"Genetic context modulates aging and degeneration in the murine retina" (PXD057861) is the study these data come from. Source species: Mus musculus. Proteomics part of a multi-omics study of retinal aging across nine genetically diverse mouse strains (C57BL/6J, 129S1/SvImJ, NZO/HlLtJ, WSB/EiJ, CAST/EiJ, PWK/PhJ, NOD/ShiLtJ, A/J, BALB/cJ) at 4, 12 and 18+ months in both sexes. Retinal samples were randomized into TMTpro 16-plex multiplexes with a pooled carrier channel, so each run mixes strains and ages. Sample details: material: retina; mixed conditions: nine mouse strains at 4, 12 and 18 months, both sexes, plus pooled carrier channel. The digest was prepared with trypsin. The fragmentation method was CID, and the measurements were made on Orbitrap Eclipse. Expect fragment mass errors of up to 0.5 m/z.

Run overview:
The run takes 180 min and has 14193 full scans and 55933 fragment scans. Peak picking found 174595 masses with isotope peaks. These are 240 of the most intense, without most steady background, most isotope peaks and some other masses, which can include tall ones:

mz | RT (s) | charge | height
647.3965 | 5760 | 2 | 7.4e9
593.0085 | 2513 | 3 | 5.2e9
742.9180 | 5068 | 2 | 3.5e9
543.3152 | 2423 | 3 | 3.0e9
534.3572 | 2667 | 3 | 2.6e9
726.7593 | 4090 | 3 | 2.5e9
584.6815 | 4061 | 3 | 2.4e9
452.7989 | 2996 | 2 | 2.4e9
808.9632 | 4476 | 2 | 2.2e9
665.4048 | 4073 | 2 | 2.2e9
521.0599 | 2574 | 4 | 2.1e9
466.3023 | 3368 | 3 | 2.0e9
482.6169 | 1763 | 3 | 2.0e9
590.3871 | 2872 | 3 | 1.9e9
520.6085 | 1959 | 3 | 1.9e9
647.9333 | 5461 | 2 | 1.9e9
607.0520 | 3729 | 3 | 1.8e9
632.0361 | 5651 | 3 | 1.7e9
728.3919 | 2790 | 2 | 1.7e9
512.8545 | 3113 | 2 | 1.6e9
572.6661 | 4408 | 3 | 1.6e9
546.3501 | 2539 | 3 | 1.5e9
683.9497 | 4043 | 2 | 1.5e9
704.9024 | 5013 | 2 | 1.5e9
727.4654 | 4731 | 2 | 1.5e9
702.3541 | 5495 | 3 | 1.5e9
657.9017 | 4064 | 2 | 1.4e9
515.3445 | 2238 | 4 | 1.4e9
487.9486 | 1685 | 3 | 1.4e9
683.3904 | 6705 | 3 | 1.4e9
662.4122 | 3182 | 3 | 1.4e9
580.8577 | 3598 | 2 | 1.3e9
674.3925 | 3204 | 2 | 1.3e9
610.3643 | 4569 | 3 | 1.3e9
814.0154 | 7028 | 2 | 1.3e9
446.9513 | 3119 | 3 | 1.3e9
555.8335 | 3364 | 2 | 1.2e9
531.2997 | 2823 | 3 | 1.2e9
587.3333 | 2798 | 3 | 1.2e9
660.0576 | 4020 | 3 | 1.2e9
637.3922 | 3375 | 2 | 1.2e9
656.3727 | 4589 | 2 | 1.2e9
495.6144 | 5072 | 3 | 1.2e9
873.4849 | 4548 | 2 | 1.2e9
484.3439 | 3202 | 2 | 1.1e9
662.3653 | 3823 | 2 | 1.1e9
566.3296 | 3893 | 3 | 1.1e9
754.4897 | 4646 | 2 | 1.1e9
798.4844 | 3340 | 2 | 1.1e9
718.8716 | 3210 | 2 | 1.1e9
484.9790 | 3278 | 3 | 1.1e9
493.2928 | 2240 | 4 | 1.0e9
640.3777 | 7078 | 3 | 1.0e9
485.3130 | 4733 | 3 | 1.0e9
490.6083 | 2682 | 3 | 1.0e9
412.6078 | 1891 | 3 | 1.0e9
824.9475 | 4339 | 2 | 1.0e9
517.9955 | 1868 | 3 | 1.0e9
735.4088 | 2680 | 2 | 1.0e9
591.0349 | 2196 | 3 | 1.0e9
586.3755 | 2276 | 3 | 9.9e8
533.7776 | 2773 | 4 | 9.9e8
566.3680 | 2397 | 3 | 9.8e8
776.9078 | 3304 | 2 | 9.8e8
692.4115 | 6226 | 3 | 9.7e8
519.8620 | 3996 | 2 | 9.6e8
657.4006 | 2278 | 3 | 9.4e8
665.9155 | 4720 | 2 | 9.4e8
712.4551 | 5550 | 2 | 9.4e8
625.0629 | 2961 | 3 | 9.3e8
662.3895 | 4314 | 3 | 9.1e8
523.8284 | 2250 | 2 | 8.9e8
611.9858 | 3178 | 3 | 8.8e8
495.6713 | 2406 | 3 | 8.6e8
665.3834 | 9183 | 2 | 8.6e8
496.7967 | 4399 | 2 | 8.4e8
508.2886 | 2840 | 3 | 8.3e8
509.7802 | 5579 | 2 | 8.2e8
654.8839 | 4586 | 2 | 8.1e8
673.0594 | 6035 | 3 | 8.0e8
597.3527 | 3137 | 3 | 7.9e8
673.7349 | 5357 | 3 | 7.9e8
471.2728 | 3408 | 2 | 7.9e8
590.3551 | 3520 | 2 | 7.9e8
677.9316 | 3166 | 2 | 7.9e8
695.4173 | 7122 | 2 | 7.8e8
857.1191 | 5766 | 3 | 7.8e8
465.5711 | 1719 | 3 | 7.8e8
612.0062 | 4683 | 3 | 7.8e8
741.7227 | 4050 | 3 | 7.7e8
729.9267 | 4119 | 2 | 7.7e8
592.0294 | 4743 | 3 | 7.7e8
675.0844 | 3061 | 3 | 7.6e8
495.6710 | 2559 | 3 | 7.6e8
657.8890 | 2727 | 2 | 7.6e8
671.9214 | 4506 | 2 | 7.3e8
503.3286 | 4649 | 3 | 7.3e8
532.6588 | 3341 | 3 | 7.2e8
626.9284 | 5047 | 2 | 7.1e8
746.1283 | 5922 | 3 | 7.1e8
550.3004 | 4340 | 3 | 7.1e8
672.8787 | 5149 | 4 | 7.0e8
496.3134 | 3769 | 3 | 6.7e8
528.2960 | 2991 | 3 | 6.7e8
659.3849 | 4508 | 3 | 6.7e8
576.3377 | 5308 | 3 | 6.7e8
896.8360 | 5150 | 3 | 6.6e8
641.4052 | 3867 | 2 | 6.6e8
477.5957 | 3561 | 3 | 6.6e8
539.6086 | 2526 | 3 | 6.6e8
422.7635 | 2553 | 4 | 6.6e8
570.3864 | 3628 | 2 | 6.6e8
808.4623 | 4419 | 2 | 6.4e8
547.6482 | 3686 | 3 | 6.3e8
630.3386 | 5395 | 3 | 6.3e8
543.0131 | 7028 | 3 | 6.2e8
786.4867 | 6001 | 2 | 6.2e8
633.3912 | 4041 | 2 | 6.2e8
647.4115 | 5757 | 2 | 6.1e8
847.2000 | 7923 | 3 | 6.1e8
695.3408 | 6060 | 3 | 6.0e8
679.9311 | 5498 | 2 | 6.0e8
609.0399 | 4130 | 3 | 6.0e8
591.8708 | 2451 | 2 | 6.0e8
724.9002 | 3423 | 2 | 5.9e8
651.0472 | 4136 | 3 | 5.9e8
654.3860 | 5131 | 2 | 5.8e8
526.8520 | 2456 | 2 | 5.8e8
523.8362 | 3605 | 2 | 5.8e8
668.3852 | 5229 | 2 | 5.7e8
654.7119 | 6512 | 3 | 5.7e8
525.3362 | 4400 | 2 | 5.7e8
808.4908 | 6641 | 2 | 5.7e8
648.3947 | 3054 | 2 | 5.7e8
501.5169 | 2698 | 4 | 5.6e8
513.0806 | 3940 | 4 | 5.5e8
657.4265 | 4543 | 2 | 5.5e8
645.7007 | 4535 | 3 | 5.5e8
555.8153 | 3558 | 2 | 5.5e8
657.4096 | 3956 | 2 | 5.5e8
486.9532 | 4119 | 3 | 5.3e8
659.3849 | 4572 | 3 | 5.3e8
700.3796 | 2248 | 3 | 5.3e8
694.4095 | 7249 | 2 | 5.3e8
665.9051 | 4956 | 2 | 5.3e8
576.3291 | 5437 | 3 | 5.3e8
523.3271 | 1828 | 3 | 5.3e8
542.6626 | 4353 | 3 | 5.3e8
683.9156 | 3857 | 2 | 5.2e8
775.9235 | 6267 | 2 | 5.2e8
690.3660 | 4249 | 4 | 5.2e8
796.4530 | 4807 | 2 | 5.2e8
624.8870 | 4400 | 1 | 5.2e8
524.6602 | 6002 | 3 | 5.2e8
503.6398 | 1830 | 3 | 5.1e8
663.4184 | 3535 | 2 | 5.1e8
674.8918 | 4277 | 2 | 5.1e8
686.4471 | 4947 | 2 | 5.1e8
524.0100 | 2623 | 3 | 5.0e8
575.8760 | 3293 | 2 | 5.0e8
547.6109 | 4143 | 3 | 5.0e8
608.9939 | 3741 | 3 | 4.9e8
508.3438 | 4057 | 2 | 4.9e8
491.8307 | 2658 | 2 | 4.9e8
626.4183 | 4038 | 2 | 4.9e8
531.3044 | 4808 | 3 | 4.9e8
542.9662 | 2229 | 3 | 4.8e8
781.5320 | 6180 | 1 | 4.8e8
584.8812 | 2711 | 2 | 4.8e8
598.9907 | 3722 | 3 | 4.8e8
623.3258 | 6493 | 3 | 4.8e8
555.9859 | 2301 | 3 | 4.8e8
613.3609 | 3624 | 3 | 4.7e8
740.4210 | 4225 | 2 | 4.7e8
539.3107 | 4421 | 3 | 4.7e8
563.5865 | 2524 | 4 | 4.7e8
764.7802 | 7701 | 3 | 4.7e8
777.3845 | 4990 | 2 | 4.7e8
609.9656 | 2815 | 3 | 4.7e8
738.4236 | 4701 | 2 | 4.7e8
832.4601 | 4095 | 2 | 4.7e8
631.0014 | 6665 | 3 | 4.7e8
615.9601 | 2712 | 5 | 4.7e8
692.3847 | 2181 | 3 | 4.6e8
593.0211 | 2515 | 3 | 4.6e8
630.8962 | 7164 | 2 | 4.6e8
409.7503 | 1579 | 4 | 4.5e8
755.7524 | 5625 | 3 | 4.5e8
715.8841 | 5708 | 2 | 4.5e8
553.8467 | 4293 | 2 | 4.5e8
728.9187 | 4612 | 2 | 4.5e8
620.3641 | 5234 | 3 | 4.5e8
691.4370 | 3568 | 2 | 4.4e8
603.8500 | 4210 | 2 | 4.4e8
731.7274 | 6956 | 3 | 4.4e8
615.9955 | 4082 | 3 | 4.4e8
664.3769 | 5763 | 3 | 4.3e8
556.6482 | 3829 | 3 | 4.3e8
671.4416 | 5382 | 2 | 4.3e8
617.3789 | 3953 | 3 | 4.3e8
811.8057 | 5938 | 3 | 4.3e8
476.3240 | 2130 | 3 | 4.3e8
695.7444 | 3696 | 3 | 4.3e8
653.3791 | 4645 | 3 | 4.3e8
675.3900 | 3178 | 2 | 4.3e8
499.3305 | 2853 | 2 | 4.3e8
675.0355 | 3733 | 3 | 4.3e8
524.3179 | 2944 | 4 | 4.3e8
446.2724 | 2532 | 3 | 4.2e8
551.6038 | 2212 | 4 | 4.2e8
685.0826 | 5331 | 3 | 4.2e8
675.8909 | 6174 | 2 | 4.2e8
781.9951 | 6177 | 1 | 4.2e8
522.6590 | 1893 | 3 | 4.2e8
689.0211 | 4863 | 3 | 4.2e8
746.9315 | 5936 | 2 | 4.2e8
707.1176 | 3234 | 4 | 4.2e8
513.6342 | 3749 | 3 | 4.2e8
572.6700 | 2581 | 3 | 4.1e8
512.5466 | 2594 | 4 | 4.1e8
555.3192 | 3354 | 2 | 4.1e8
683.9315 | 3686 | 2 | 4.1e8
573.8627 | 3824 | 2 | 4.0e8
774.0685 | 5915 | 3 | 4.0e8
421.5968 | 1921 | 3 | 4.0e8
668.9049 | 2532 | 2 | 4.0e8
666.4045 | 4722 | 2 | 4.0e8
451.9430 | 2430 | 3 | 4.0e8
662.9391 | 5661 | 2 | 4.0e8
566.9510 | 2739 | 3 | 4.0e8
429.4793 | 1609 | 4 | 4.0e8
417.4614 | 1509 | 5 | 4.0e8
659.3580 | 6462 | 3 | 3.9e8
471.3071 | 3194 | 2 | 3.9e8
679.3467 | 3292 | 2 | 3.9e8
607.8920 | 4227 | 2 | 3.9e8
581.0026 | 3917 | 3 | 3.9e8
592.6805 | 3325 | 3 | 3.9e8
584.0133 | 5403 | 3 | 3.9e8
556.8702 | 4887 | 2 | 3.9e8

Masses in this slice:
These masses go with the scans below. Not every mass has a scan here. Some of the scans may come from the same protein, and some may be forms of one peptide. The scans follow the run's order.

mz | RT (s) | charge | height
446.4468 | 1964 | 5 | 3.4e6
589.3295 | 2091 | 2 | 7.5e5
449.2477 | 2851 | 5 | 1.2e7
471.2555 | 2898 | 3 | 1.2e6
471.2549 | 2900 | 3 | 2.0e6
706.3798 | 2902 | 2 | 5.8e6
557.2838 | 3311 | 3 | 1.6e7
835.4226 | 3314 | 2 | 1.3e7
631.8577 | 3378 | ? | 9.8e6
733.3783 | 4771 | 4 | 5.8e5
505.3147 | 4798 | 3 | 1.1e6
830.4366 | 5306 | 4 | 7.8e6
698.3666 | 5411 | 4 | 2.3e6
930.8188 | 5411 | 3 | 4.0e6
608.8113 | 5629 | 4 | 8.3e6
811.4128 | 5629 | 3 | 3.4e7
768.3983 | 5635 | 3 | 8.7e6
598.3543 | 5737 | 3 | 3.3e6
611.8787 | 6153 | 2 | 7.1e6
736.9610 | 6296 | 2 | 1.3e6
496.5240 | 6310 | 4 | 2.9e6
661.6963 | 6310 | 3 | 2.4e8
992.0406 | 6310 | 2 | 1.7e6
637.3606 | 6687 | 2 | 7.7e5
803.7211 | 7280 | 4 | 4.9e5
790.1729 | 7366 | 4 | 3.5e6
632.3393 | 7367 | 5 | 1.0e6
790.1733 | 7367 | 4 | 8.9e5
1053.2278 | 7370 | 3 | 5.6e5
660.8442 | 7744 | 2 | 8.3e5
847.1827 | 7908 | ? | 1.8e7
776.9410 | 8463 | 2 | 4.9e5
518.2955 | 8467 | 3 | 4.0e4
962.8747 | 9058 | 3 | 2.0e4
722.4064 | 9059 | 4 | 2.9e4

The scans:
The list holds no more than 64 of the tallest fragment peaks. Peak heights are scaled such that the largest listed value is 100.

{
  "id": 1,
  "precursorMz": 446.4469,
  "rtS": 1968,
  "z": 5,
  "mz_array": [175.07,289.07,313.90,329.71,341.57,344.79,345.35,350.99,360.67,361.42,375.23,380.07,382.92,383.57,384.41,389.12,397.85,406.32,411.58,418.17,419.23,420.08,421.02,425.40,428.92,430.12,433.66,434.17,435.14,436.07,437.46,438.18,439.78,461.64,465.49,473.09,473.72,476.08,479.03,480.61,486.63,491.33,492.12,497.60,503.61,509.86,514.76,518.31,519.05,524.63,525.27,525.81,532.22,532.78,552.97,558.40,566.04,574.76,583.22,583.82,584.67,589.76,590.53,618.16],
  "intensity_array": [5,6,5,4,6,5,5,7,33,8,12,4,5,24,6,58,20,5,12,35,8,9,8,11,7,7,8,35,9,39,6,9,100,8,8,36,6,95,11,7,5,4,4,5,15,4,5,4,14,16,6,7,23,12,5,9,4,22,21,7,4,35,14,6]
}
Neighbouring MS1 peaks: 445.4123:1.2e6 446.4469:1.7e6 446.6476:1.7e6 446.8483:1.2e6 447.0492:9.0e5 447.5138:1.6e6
Explained peaks:
mz,ion
175.07,y(1) +R
360.67,y(3) 2+ +LK[TMTpro]
476.08,y(5) 2+ +DD
532.22,y(6) 2+ +I
589.76,y(7) 2+ +D
397.85,b(4) 2+
583.22,b(7) 2+ +QQD
Proposed sequence: [TMTpro]-NHTHQQDIDDLK[TMTpro]R - near certain, 99%

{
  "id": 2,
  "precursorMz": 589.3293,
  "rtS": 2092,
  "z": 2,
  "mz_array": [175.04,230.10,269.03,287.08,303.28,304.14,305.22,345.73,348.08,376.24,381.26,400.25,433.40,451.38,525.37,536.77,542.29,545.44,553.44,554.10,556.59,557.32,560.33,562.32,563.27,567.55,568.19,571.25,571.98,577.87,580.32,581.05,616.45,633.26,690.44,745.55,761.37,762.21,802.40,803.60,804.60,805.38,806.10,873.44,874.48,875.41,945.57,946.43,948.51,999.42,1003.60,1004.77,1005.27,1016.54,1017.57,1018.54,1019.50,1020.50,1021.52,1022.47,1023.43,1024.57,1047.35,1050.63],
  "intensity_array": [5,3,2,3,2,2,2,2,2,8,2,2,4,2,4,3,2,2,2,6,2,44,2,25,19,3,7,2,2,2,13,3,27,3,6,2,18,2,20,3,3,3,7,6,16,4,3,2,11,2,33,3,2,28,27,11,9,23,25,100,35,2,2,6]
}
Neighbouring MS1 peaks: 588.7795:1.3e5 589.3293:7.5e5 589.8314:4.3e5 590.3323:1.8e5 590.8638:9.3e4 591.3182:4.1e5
Explained peaks:
mz,ion
175.04,y(1) +R
304.14,y(2) +E
616.45,y(6)
802.40,y(8) +GE
376.24,b(1) +[TMTpro]-A
433.40,b(2) +G
562.32,b(3) +E
633.26,b(4) +A
690.44,b(5) +G
761.37,b(6) +A
874.48,b(7) +I
1003.60,b(8) +E
287.08,y(2)-NH3
400.25,y(3)-NH3
580.32,p-H2O 2+
762.21,b(6) isotope
803.60,y(8) isotope
875.41,b(7) isotope
1004.77,b(8) isotope
Proposed sequence: [TMTpro]-AGEAGAIER - near certain, 99%

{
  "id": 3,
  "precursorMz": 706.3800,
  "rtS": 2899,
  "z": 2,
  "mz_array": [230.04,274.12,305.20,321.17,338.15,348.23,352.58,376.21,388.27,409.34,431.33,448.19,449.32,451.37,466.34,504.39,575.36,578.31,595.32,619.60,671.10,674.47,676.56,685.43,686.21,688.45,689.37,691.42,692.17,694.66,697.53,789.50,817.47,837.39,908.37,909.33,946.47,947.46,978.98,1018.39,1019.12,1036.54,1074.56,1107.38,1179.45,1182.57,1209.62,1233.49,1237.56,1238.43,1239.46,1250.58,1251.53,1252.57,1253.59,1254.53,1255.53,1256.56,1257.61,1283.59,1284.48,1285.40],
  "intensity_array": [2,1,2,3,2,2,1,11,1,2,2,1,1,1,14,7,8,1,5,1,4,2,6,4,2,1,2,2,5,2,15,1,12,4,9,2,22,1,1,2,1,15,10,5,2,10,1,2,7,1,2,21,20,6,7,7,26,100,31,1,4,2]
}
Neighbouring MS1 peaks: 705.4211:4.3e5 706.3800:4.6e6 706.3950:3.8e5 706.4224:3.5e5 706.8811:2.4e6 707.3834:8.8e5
Explained peaks:
mz,ion
338.15,y(2) +YR
466.34,y(3) +Q
595.32,y(4) +E
837.39,y(6) +EI
908.37,y(7) +A
1036.54,y(8) +Q
376.21,b(1) +[TMTpro]-A
504.39,b(2) +Q
575.36,b(3) +A
817.47,b(5) +EI
946.47,b(6) +E
1074.56,b(7) +Q
1237.56,b(8) +Y
321.17,y(2)-NH3
697.53,p-H2O 2+
909.33,y(7) isotope
947.46,b(6) isotope
1238.43,b(8) isotope
Proposed sequence: [TMTpro]-AQAEIEQYR - near certain, 99%

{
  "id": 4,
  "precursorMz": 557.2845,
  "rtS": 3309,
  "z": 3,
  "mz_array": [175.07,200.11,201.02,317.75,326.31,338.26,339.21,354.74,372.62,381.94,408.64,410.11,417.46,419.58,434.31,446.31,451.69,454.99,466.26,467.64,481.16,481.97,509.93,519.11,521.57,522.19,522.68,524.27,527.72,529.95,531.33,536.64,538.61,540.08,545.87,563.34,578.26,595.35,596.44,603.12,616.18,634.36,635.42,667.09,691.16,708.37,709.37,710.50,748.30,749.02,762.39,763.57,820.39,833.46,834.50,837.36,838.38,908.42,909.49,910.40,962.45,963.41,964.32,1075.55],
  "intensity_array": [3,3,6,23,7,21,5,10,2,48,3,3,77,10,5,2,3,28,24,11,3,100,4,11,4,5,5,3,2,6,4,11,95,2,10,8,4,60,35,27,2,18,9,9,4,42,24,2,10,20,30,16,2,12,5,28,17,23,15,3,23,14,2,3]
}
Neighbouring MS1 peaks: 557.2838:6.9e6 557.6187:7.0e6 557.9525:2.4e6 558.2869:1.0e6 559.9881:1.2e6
Relative to scan 3, this peptide measures about 258.09 Da heavier. Shared peaks include scan 3's y(2), y(3), y(4), y(6) and y(7). Moved by the same mass: scan 3's b(1) to 634.36 (b(3) here), b(2) to 762.39 (b(4) here), b(3) to 833.46 (b(5) here), b(5) to 1075.55 (b(7) here).
Explained peaks:
mz,ion
175.07,y(1) +R
338.26,y(2) +Y
466.26,y(3) +Q
595.35,y(4) +E
708.37,y(5) +I
354.74,y(5) 2+
837.36,y(6) +E
419.58,y(6) 2+
908.42,y(7) +A
454.99,y(7) 2+
519.11,y(8) 2+ +Q
434.31,b(1) +[TMTpro]-E
563.34,b(2) +E
634.36,b(3) +A
317.75,b(3) 2+
762.39,b(4) +Q
381.94,b(4) 2+
833.46,b(5) +A
417.46,b(5) 2+
962.45,b(6) +E
481.97,b(6) 2+
1075.55,b(7) +I
538.61,b(7) 2+
603.12,b(8) 2+ +E
667.09,b(9) 2+ +Q
748.30,b(10) 2+ +Y
578.26,y(4)-NH3
820.39,y(6)-NH3
635.42,b(3) isotope
709.37,y(5) isotope
763.57,b(4) isotope
834.50,b(5) isotope
838.38,y(6) isotope
909.49,y(7) isotope
963.41,b(6) isotope
Proposed sequence: [TMTpro]-EEAQAEIEQYR - near certain, 99%

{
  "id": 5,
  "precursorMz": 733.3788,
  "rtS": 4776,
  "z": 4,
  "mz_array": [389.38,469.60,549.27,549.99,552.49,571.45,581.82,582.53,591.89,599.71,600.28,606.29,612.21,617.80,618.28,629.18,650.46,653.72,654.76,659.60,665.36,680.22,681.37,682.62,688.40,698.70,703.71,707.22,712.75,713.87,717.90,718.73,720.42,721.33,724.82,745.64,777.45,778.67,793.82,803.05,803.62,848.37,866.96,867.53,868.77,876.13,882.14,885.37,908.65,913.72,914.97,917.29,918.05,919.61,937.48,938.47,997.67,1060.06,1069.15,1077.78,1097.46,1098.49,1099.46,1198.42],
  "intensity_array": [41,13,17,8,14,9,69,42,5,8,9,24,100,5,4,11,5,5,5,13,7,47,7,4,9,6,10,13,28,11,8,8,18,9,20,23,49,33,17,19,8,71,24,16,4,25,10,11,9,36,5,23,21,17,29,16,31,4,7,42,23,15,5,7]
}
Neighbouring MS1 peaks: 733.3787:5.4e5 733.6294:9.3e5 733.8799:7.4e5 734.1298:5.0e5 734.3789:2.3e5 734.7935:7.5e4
Explained peaks:
mz,ion
389.38,y(3) +TIR
552.49,y(4) +Y
777.45,y(6) +PQ
937.48,y(7) +C[Carbamidomethyl]
1097.46,y(8) +C[Carbamidomethyl]
1198.42,y(9) +T
599.71,y(9) 2+
885.37,y(14) 2+
581.82,b(4) 2+
745.64,b(7) 2+ +PVM
803.05,b(8) 2+ +D
866.96,b(9) 2+ +Q
997.67,b(11) 2+ +TC[Carbamidomethyl]
1077.78,b(12) 2+ +C[Carbamidomethyl]
908.65,b(10)-H2O 2+
549.27,b(2)-H2O or y(8) 2+
680.22,y(5) or b(6) 2+
938.47,y(7) isotope
1098.49,y(8) isotope
Proposed sequence: [TMTpro]-YVYK[TMTpro]PVMDQTC[Carbamidomethyl]C[Carbamidomethyl]PQYTIR - near certain, 99%

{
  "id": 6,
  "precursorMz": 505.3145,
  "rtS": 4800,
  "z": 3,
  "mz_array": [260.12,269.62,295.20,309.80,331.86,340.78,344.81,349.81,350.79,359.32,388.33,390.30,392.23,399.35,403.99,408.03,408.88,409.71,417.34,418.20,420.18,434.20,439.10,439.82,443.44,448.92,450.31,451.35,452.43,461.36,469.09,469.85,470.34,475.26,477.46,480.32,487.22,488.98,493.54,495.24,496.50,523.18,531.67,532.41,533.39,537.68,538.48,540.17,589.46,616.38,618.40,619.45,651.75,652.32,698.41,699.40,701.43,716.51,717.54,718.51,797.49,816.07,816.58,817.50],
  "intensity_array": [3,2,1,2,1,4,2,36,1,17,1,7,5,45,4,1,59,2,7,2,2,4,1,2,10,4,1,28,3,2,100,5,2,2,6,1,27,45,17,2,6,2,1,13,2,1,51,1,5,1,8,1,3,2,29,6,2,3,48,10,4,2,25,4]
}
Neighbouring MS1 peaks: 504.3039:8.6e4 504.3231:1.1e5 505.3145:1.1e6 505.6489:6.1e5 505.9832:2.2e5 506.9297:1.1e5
Explained peaks:
mz,ion
451.35,y(1) +K[TMTpro]
538.48,y(2) +S
698.41,y(3) +C[Carbamidomethyl]
349.81,y(3) 2+
797.49,y(4) +V
399.35,y(4) 2+
448.92,y(5) 2+ +V
392.23,b(1) +[TMTpro]-S
618.40,b(3) +LL
717.54,b(4) +V
359.32,b(4) 2+
816.58,b(5) +V
408.88,b(5) 2+
488.98,b(6) 2+ +C[Carbamidomethyl]
532.41,b(7) 2+ +S
390.30,y(4)-H2O 2+
439.82,y(5)-H2O 2+
477.46,a(2)
452.43,y(1) isotope
619.45,b(3) isotope
699.40,y(3) isotope
718.51,b(4) isotope
817.50,b(5) isotope
Proposed sequence: [TMTpro]-SLLVVC[Carbamidomethyl]SK[TMTpro] - near certain, 99%

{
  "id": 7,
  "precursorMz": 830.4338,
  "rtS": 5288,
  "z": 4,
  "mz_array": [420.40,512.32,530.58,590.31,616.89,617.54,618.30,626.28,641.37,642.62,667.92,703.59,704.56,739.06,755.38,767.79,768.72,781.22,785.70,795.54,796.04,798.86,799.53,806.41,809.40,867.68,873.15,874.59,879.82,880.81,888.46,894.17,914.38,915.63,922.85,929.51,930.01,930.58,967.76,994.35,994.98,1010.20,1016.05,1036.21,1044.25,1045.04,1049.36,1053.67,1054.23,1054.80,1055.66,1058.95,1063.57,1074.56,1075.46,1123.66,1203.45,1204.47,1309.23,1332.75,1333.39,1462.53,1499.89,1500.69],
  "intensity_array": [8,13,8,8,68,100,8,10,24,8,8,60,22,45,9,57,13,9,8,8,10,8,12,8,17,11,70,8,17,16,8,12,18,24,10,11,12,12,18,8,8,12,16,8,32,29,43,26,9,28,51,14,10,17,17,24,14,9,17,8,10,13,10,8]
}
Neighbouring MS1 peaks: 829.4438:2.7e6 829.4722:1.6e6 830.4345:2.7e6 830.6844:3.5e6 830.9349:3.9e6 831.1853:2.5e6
Explained peaks:
mz,ion
512.32,y(4)
641.37,y(5) +E
914.38,y(7) +C[Carbamidomethyl]L
1074.56,y(8) +C[Carbamidomethyl]
1332.75,y(10) +EE
781.22,y(12) 2+ +VE
1044.25,y(17) 2+
873.15,y(19) 3+ +PK[TMTpro]
420.40,b(1) +[TMTpro]-D
590.31,b(3) +LG
703.59,b(4) +I
616.89,b(6) 2+ +PK[TMTpro]
739.06,b(8) 2+ +PF
767.79,b(9) 2+ +G
994.35,b(13) 2+
1058.95,b(14) 2+ +E
1016.05,b(21) 3+
1049.36,b(22) 3+ +V
929.51,b(12) 2+ or y(21) 3+
1203.45,y(9) or b(16) 2+
704.56,b(4) isotope
Proposed sequence: [TMTpro]-DLGIPK[TMTpro]PFGPQVEEEC[Carbamidomethyl]C[Carbamidomethyl]LETHVR - near certain, 99%

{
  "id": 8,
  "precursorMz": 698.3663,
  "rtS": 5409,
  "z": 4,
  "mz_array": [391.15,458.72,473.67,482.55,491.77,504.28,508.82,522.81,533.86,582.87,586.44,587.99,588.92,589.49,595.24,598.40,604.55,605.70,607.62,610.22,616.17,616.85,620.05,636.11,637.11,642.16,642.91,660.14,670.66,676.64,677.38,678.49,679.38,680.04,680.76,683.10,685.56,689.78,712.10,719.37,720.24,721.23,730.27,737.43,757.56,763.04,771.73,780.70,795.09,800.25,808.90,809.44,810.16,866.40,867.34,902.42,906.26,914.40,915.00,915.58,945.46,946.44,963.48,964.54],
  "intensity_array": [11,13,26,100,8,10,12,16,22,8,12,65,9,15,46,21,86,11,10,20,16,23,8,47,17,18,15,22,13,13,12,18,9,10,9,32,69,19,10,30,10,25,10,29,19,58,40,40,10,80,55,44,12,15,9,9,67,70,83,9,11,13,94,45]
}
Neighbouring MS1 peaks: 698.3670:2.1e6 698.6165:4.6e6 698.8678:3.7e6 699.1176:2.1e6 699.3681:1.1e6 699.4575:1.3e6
Explained peaks:
mz,ion
391.15,y(3) +TDR
504.28,y(4) +L
719.37,y(6) +NT
866.40,y(7) +F
963.48,y(8) +P
587.99,y(10) 2+ +PN
586.44,b(7) 2+
636.11,b(8) 2+ +V
780.70,b(11) 2+ +STT
808.90,b(12) 2+ +G
914.40,b(14) 2+ +PN
945.46,y(8)-H2O
720.24,y(6) isotope
867.34,y(7) isotope
964.54,y(8) isotope
Proposed sequence: [TMTpro]-EYQPHVIVSTTGPNPFNTLTDR - near certain, 99%

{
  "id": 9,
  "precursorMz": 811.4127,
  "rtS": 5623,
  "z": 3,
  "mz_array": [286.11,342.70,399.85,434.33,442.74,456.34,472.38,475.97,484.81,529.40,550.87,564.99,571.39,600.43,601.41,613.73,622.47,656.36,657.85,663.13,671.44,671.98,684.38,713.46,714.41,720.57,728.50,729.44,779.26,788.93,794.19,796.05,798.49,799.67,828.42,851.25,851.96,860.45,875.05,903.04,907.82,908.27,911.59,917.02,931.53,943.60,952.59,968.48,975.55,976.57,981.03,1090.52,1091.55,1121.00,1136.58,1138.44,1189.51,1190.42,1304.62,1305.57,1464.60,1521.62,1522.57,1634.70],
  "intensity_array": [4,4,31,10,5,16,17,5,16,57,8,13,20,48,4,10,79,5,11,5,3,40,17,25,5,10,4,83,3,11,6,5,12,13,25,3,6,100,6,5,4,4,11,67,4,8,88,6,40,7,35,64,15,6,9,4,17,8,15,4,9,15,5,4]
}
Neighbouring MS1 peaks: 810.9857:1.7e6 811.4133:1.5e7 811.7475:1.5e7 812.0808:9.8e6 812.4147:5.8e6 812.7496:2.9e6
Explained peaks:
mz,ion
472.38,y(4)
529.40,y(5) +G
600.43,y(6) +A
713.46,y(7) +I
828.42,y(8) +D
975.55,y(9) +F
1090.52,y(10) +D
1189.51,y(11) +V
1304.62,y(12) +D
1464.60,y(13) +C[Carbamidomethyl]
1521.62,y(14) +G
1634.70,y(15) +L
875.05,y(16) 2+ +N
931.53,y(17) 2+ +I
434.33,b(1) +[TMTpro]-E
571.39,b(2) +H
286.11,b(2) 2+
684.38,b(3) +I
342.70,b(3) 2+
798.49,b(4) +N
399.85,b(4) 2+
911.59,b(5) +L
456.34,b(5) 2+
968.48,b(6) +G
484.81,b(6) 2+
564.99,b(7) 2+ +C[Carbamidomethyl]
622.47,b(8) 2+ +D
671.98,b(9) 2+ +V
729.44,b(10) 2+ +D
860.45,b(12) 2+ +FD
917.02,b(13) 2+ +I
952.59,b(14) 2+ +A
981.03,b(15) 2+ +G
720.57,b(10)-H2O 2+
943.60,b(14)-H2O 2+
656.36,a(3)
601.41,y(6) isotope
714.41,y(7) isotope
976.57,y(9) isotope
1091.55,y(10) isotope
1190.42,y(11) isotope
1305.57,y(12) isotope
1522.57,y(14) isotope
Proposed sequence: [TMTpro]-EHINLGC[Carbamidomethyl]DVDFDIAGPSIR - near certain, 99%

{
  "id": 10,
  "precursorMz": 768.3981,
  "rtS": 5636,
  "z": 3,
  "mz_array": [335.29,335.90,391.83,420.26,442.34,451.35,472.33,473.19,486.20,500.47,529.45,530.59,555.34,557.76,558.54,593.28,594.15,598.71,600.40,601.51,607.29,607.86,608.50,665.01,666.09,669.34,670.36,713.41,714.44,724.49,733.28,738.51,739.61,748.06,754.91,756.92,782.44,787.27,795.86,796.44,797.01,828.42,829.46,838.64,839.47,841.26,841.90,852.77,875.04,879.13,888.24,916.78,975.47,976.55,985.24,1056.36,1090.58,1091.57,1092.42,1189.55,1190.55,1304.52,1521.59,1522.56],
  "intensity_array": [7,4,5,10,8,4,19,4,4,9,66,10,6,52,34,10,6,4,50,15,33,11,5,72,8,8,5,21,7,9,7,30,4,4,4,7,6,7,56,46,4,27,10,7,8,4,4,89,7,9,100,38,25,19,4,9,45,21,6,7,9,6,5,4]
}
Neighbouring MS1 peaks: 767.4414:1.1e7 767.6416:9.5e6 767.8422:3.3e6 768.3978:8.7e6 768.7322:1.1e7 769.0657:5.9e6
Against scan 9, the neutral mass is about 129.04 Da lighter. Shared peaks include scan 9's y(7), y(8), y(9), y(10), y(11), y(12), y(14) and y(16) 2+. Shifted by that mass, divided by the ion's charge: scan 9's b(2) to 442.34 (b(1) here), b(3) to 555.34 (b(2) here), b(4) to 669.34 (b(3) here), b(4) 2+ to 335.29 (b(3) 2+ here), b(5) to 782.44 (b(4) here).
Explained peaks:
mz,ion
472.33,y(4)
529.45,y(5) +G
600.40,y(6) +A
713.41,y(7) +I
828.42,y(8) +D
975.47,y(9) +F
1090.58,y(10) +D
1189.55,y(11) +V
1304.52,y(12) +D
1521.59,y(14) +GC[Carbamidomethyl]
875.04,y(16) 2+ +NL
442.34,b(1) +[TMTpro]-H
555.34,b(2) +I
669.34,b(3) +N
335.29,b(3) 2+
782.44,b(4) +L
391.83,b(4) 2+
839.47,b(5) +G
420.26,b(5) 2+
500.47,b(6) 2+ +C[Carbamidomethyl]
557.76,b(7) 2+ +D
607.29,b(8) 2+ +V
665.01,b(9) 2+ +D
738.51,b(10) 2+ +F
795.86,b(11) 2+ +D
852.77,b(12) 2+ +I
888.24,b(13) 2+ +A
916.78,b(14) 2+ +G
879.13,b(13)-H2O 2+
1056.36,b(17)-H2O 2+ or b(17)-NH3 2+
473.19,y(4) isotope
530.59,y(5) isotope
601.51,y(6) isotope
714.44,y(7) isotope
829.46,y(8) isotope
976.55,y(9) isotope
1091.57,y(10) isotope
1522.56,y(14) isotope
Proposed sequence: [TMTpro]-HINLGC[Carbamidomethyl]DVDFDIAGPSIR - near certain, 99%

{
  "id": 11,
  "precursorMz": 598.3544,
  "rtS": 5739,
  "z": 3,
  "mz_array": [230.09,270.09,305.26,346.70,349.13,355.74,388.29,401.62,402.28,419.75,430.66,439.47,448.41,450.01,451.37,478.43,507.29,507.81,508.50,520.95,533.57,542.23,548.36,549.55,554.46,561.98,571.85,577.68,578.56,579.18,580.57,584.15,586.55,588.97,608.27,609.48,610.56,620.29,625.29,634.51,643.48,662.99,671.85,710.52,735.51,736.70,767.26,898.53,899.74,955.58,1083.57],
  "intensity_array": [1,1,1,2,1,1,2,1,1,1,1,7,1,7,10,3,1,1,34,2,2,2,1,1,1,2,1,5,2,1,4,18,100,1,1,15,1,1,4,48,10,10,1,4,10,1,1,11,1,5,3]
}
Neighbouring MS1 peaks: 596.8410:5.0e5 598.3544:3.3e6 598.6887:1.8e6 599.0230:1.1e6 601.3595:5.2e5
Explained peaks:
mz,ion
451.37,y(1) +K[TMTpro]
508.50,y(2) +G
609.48,y(3) +T
710.52,y(4) +T
586.55,y(8) 2+
735.51,b(4)
898.53,b(5) +Y
450.01,b(5) 2+
955.58,b(6) +G
478.43,b(6) 2+
1083.57,b(7) +Q
542.23,b(7) 2+
643.48,b(9) 2+ +TT
439.47,y(6)-H2O 2+
520.95,y(7)-H2O 2+
533.57,b(7)-H2O 2+
584.15,b(8)-H2O 2+
634.51,b(9)-H2O 2+
662.99,b(10)-H2O 2+
610.56,y(3) isotope
736.70,b(4) isotope
Proposed sequence: [TMTpro]-IFGLYGQTTGK[TMTpro] - near certain, 99%

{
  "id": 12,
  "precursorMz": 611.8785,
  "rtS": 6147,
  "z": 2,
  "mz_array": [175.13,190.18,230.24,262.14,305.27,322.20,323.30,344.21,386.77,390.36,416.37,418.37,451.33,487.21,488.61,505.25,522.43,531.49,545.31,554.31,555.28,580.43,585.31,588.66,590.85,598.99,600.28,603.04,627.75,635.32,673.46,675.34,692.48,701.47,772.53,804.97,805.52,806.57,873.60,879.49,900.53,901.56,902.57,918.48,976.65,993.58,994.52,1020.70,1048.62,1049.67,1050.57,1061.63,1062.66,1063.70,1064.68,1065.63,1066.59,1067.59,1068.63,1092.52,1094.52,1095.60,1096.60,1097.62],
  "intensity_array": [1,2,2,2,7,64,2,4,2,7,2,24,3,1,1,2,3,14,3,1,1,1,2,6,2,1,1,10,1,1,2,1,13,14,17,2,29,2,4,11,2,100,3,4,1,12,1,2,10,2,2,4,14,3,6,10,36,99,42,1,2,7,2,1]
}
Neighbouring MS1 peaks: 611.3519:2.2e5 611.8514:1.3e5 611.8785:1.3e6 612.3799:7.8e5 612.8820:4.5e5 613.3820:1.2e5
Explained peaks:
mz,ion
322.20,y(2) +FR
451.33,y(3) +E
522.43,y(4) +A
692.48,y(6) +GL
805.52,y(7) +L
418.37,b(1) +[TMTpro]-I
531.49,b(2) +L
701.47,b(4) +GL
772.53,b(5) +A
901.56,b(6) +E
1048.62,b(7) +F
305.27,y(2)-NH3
390.36,a(1)
873.60,a(6)
603.04,p-H2O 2+
806.57,y(7) isotope
902.57,b(6) isotope
1049.67,b(7) isotope
Proposed sequence: [TMTpro]-ILGLAEFR - near certain, 99%

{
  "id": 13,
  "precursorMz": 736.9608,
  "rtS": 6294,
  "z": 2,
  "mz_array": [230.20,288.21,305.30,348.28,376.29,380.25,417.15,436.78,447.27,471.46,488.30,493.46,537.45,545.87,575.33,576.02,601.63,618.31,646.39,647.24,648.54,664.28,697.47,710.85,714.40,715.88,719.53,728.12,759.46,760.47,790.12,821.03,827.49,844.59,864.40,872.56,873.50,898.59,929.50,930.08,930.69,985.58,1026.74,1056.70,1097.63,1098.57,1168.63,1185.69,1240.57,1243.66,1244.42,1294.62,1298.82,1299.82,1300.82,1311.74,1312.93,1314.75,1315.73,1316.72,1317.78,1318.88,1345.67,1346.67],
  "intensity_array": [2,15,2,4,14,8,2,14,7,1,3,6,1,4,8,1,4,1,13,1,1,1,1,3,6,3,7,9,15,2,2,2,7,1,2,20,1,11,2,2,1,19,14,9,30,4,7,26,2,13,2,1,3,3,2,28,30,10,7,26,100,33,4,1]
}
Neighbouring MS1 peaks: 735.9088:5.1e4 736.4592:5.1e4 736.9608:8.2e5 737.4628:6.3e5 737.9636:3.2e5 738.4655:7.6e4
Explained peaks:
mz,ion
288.21,y(2) +LR
488.30,y(4) +AE
714.40,y(6) +LL
827.49,y(7) +L
898.59,y(8) +A
1026.74,y(9) +Q
1097.63,y(10) +A
376.29,b(1) +[TMTpro]-A
447.27,b(2) +A
575.33,b(3) +Q
646.39,b(4) +A
759.46,b(5) +L
872.56,b(6) +L
985.58,b(7) +L
1056.70,b(8) +A
1185.69,b(9) +E
1298.82,b(10) +L
1168.63,b(9)-NH3
348.28,a(1)
728.12,p-H2O 2+
647.24,b(4) isotope
760.47,b(5) isotope
873.50,b(6) isotope
1098.57,y(10) isotope
1299.82,b(10) isotope
Proposed sequence: [TMTpro]-AAQALLLAELR - near certain, 99%

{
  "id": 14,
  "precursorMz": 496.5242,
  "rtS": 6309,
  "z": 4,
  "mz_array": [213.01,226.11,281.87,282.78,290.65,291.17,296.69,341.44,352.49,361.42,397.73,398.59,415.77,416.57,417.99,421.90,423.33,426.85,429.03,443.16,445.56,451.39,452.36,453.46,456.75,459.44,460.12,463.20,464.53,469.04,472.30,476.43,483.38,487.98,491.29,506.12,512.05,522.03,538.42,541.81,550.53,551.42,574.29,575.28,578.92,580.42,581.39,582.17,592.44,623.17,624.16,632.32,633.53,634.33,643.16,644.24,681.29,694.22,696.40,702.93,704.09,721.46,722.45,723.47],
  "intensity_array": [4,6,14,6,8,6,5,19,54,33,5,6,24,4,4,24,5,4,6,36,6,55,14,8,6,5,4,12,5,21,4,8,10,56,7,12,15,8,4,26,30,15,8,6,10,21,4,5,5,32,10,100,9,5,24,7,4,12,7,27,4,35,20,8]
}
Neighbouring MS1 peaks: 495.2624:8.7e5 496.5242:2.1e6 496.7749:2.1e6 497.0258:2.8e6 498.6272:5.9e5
Explained peaks:
mz,ion
451.39,y(1) +K[TMTpro]
580.42,y(2) +E
341.44,y(3) 2+ +T
522.03,y(6) 2+ +LTF
550.53,y(7) 2+ +G
632.32,y(8) 2+ +Y
696.40,y(9) 2+ +E
491.29,b(1) +[TMTpro]-W
592.44,b(2) +T
721.46,b(3) +E
574.29,b(2)-H2O
452.36,y(1) isotope
581.39,y(2) isotope
722.45,b(3) isotope
Proposed sequence: [TMTpro]-WTEYGLTFTEK[TMTpro] - near certain, 99%

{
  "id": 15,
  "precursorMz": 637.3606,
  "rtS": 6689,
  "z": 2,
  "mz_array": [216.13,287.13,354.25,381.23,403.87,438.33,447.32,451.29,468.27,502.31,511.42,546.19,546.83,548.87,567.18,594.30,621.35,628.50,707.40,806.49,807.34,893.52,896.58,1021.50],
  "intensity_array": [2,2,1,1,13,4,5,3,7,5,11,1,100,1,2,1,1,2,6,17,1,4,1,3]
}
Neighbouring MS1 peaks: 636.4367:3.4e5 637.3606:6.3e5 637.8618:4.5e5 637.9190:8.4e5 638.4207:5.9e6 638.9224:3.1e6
Explained peaks:
mz,ion
381.23,y(3) +QAY
468.27,y(4) +S
594.30,b(3) +[TMTpro]-AFA
707.40,b(4) +L
806.49,b(5) +V
893.52,b(6) +S
1021.50,b(7) +Q
451.29,y(4)-NH3
807.34,b(5) isotope
Proposed sequence: [TMTpro]-AFALVSQAY - near certain, 99%

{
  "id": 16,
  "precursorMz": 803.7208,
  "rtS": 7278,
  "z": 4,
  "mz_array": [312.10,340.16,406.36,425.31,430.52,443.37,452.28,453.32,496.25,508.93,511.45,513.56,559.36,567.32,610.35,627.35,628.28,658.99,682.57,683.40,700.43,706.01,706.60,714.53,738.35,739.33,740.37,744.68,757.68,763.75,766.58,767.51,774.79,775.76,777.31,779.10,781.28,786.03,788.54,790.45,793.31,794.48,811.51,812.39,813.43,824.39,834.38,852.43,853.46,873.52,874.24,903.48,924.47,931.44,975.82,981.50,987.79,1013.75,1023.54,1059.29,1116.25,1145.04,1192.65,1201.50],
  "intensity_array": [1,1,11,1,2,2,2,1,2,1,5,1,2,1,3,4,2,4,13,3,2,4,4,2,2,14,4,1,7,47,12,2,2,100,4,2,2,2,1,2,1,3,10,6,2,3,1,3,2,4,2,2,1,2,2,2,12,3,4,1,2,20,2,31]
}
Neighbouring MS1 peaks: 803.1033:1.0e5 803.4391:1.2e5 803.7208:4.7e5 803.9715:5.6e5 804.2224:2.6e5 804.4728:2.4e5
Explained peaks:
mz,ion
627.35,y(5)
811.51,y(7) +PS
406.36,y(7) 2+
775.76,b(9) 2+
873.52,b(11) 2+ +PV
987.79,b(13) 2+ +DI
1116.25,b(16) 2+ +AAD
1145.04,b(17) 2+ +G
1201.50,b(18) 2+ +L
610.35,y(5)-NH3
794.48,y(7)-NH3
766.58,b(9)-H2O 2+
628.28,y(5) isotope
812.39,y(7) isotope
Proposed sequence: [TMTpro]-VLGDTLLTK[TMTpro]PVDIAADGLPSPNQLR - near certain, 99%

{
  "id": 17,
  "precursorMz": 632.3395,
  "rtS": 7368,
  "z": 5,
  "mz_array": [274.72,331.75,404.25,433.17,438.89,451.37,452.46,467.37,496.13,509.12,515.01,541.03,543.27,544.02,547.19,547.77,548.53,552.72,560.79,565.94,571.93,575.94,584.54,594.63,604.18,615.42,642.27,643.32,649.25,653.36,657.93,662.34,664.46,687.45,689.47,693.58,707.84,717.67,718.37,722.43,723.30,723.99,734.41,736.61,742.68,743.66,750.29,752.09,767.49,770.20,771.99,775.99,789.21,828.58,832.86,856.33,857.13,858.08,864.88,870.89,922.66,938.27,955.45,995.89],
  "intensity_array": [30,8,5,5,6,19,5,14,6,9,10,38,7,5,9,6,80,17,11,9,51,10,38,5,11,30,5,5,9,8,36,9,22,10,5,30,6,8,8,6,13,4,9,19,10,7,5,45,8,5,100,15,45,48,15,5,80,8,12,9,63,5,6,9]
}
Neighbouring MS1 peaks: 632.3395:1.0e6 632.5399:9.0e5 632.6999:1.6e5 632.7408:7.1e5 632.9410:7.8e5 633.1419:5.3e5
Explained peaks:
mz,ion
451.37,y(1) +K[TMTpro]
548.53,y(2) +P
775.99,y(4) +LN
832.86,y(5) +G
541.03,y(7) 2+ +FT
752.09,y(11) 2+
560.79,b(3) +[TMTpro]-TPG
771.99,b(11) 2+
828.58,b(12) 2+ +I
857.13,b(13) 2+ +G
922.66,b(14) 2+ +M
452.46,y(1) isotope
Proposed sequence: [TMTpro]-TPGTWSHITEQIGMFSFTGLNPK[TMTpro] - near certain, 99%

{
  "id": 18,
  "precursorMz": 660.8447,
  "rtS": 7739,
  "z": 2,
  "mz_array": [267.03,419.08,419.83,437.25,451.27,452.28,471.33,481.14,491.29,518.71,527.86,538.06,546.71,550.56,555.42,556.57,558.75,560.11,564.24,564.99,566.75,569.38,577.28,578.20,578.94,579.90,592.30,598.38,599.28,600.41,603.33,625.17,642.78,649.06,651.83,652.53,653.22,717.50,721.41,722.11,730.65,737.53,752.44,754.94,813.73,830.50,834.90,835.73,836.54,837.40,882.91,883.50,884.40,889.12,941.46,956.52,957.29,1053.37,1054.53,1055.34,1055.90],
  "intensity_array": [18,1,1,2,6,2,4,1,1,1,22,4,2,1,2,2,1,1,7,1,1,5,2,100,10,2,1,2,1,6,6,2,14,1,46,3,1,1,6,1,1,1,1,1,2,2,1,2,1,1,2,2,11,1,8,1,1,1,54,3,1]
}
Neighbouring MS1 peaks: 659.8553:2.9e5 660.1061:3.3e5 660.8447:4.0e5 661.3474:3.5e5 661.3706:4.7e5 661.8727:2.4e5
Explained peaks:
mz,ion
267.03,y(2) +TF
600.41,y(5) +YGL
721.41,b(3) +[TMTpro]-WTE
884.40,b(4) +Y
941.46,b(5) +G
1054.53,b(6) +L
564.24,a(2)
651.83,p-H2O 2+
1055.34,b(6) isotope
Proposed sequence: [TMTpro]-WTEYGLTF - near certain, 99%

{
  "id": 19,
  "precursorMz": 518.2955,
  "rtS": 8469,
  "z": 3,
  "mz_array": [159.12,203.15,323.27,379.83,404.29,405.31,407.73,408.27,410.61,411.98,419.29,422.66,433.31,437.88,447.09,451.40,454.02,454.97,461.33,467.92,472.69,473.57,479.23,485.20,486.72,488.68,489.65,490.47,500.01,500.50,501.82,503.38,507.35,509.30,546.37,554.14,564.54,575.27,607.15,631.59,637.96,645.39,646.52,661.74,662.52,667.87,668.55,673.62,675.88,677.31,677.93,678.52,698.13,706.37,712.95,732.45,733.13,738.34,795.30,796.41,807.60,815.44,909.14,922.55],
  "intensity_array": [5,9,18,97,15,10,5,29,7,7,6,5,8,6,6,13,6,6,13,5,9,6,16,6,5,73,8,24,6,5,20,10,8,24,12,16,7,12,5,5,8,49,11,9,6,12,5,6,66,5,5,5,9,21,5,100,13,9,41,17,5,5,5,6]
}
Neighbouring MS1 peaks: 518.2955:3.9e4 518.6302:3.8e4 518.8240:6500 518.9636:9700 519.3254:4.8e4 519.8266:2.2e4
Explained peaks:
mz,ion
203.15,y(2) +LA
575.27,y(5) +EGW
738.34,y(6) +Y
795.30,y(7) +G
433.31,b(2) +[TMTpro]-GA
546.37,b(3) +L
645.39,b(4) +V
323.27,b(4) 2+
379.83,b(5) 2+ +L
815.44,b(6) +G
408.27,b(6) 2+
554.14,b(8) 2+ +YE
675.88,b(10) 2+ +GW
732.45,b(11) 2+ +L
159.12,imm(W)
646.52,b(4) isotope
796.41,y(7) isotope
Proposed sequence: [TMTpro]-GALVLGYEGWLA - very likely, 90%

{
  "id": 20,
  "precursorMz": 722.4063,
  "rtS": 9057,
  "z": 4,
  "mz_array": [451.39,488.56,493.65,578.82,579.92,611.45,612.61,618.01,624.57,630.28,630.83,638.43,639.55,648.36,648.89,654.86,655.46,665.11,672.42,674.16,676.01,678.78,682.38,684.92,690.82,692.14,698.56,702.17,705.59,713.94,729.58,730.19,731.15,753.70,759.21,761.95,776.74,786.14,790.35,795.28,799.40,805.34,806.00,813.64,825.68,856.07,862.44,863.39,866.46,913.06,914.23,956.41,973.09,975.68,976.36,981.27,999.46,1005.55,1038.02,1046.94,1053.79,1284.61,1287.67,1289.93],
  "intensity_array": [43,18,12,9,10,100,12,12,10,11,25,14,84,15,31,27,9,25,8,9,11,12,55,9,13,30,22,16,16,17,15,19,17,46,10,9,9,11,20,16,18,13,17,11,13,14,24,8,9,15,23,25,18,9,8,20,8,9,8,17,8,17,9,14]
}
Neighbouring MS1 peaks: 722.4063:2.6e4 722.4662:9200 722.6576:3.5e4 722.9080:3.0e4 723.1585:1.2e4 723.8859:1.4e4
Explained peaks:
mz,ion
451.39,y(1) +K[TMTpro]
611.45,y(2) +C[Carbamidomethyl]
682.38,y(3) +A
705.59,y(10) 2+
761.95,y(11) 2+ +I
856.07,y(13) 2+ +TS
913.06,y(14) 2+ +N
862.44,b(5)
975.68,b(6) +I
639.55,b(9) 2+ +SNT
1046.94,b(17) 2+
612.61,y(2) isotope
863.39,b(5) isotope
Proposed sequence: [TMTpro]-LESLDISNTSITDITALLAC[Carbamidomethyl]K[TMTpro] - near certain, 99%

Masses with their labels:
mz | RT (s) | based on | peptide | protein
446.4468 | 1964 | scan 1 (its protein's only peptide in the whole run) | [TMTpro]-NHTHQQDIDDLK[TMTpro]R | Max (rests on one peptide)
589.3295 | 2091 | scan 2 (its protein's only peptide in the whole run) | [TMTpro]-AGEAGAIER | Ric8b (rests on one peptide)
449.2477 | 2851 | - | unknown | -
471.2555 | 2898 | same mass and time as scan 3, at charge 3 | [TMTpro]-AQAEIEQYR | Atp6v1g1
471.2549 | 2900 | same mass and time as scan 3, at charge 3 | [TMTpro]-AQAEIEQYR | Atp6v1g1
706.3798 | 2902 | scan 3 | [TMTpro]-AQAEIEQYR | Atp6v1g1
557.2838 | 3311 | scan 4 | [TMTpro]-EEAQAEIEQYR | Atp6v1g1
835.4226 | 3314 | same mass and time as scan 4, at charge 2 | [TMTpro]-EEAQAEIEQYR | Atp6v1g1
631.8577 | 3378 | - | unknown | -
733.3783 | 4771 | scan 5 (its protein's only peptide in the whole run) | [TMTpro]-YVYK[TMTpro]PVMDQTC[Carbamidomethyl]C[Carbamidomethyl]PQYTIR | Ate1 (rests on one peptide)
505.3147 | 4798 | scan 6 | [TMTpro]-SLLVVC[Carbamidomethyl]SK[TMTpro] | Wdr7
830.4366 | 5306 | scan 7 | [TMTpro]-DLGIPK[TMTpro]PFGPQVEEEC[Carbamidomethyl]C[Carbamidomethyl]LETHVR | Padi2
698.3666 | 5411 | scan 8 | [TMTpro]-EYQPHVIVSTTGPNPFNTLTDR | Add1
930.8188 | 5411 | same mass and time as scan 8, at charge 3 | [TMTpro]-EYQPHVIVSTTGPNPFNTLTDR | Add1
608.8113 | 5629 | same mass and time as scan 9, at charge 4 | [TMTpro]-EHINLGC[Carbamidomethyl]DVDFDIAGPSIR | Vdac1
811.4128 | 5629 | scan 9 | [TMTpro]-EHINLGC[Carbamidomethyl]DVDFDIAGPSIR | Vdac1
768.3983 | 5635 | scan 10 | [TMTpro]-HINLGC[Carbamidomethyl]DVDFDIAGPSIR | Vdac1
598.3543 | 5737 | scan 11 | [TMTpro]-IFGLYGQTTGK[TMTpro] | Sar1a
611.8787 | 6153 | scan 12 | [TMTpro]-ILGLAEFR | Got1
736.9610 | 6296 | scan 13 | [TMTpro]-AAQALLLAELR | Wdr7
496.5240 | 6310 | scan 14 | [TMTpro]-WTEYGLTFTEK[TMTpro] | Vdac1
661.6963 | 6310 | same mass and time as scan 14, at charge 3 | [TMTpro]-WTEYGLTFTEK[TMTpro] | Vdac1
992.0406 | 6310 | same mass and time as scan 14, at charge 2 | [TMTpro]-WTEYGLTFTEK[TMTpro] | Vdac1
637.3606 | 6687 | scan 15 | [TMTpro]-AFALVSQAY | Cops8
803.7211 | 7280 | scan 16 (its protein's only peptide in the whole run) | [TMTpro]-VLGDTLLTK[TMTpro]PVDIAADGLPSPNQLR | Plcg1 (rests on one peptide)
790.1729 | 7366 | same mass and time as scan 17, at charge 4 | [TMTpro]-TPGTWSHITEQIGMFSFTGLNPK[TMTpro] | Got1
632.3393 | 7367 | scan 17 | [TMTpro]-TPGTWSHITEQIGMFSFTGLNPK[TMTpro] | Got1
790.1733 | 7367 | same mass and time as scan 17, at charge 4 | [TMTpro]-TPGTWSHITEQIGMFSFTGLNPK[TMTpro] | Got1
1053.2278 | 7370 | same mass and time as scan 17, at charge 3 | [TMTpro]-TPGTWSHITEQIGMFSFTGLNPK[TMTpro] | Got1
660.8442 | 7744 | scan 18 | [TMTpro]-WTEYGLTF | Vdac1
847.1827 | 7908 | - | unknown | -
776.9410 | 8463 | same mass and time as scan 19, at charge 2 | [TMTpro]-GALVLGYEGWLA | Vdac1
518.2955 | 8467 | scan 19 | [TMTpro]-GALVLGYEGWLA | Vdac1
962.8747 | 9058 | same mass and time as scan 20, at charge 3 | [TMTpro]-LESLDISNTSITDITALLAC[Carbamidomethyl]K[TMTpro] | Zyg11b
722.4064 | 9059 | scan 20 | [TMTpro]-LESLDISNTSITDITALLAC[Carbamidomethyl]K[TMTpro] | Zyg11b

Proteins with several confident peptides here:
- Scans 3 and 4: 2 peptides of V-type proton ATPase subunit G 1 (Atp6v1g1, Q9CR51). These scans cover residues 38-48 of its 118 residues.
- Scans 6 and 13: 2 peptides of WD repeat-containing protein 7 (Wdr7, Q920I9). These scans cover residues 229-236 and 1025-1035 of its 1489 residues.
- Scans 9, 10, 14, 18 and 19: 5 peptides of Non-selective voltage-gated ion channel VDAC1 (Vdac1, Q60932). These scans cover residues 77-87 and 134-164 of its 296 residues.
- Scans 12 and 17: 2 peptides of Aspartate aminotransferase, cytoplasmic (Got1, P05201). These scans cover residues 74-81 and 347-369 of its 413 residues.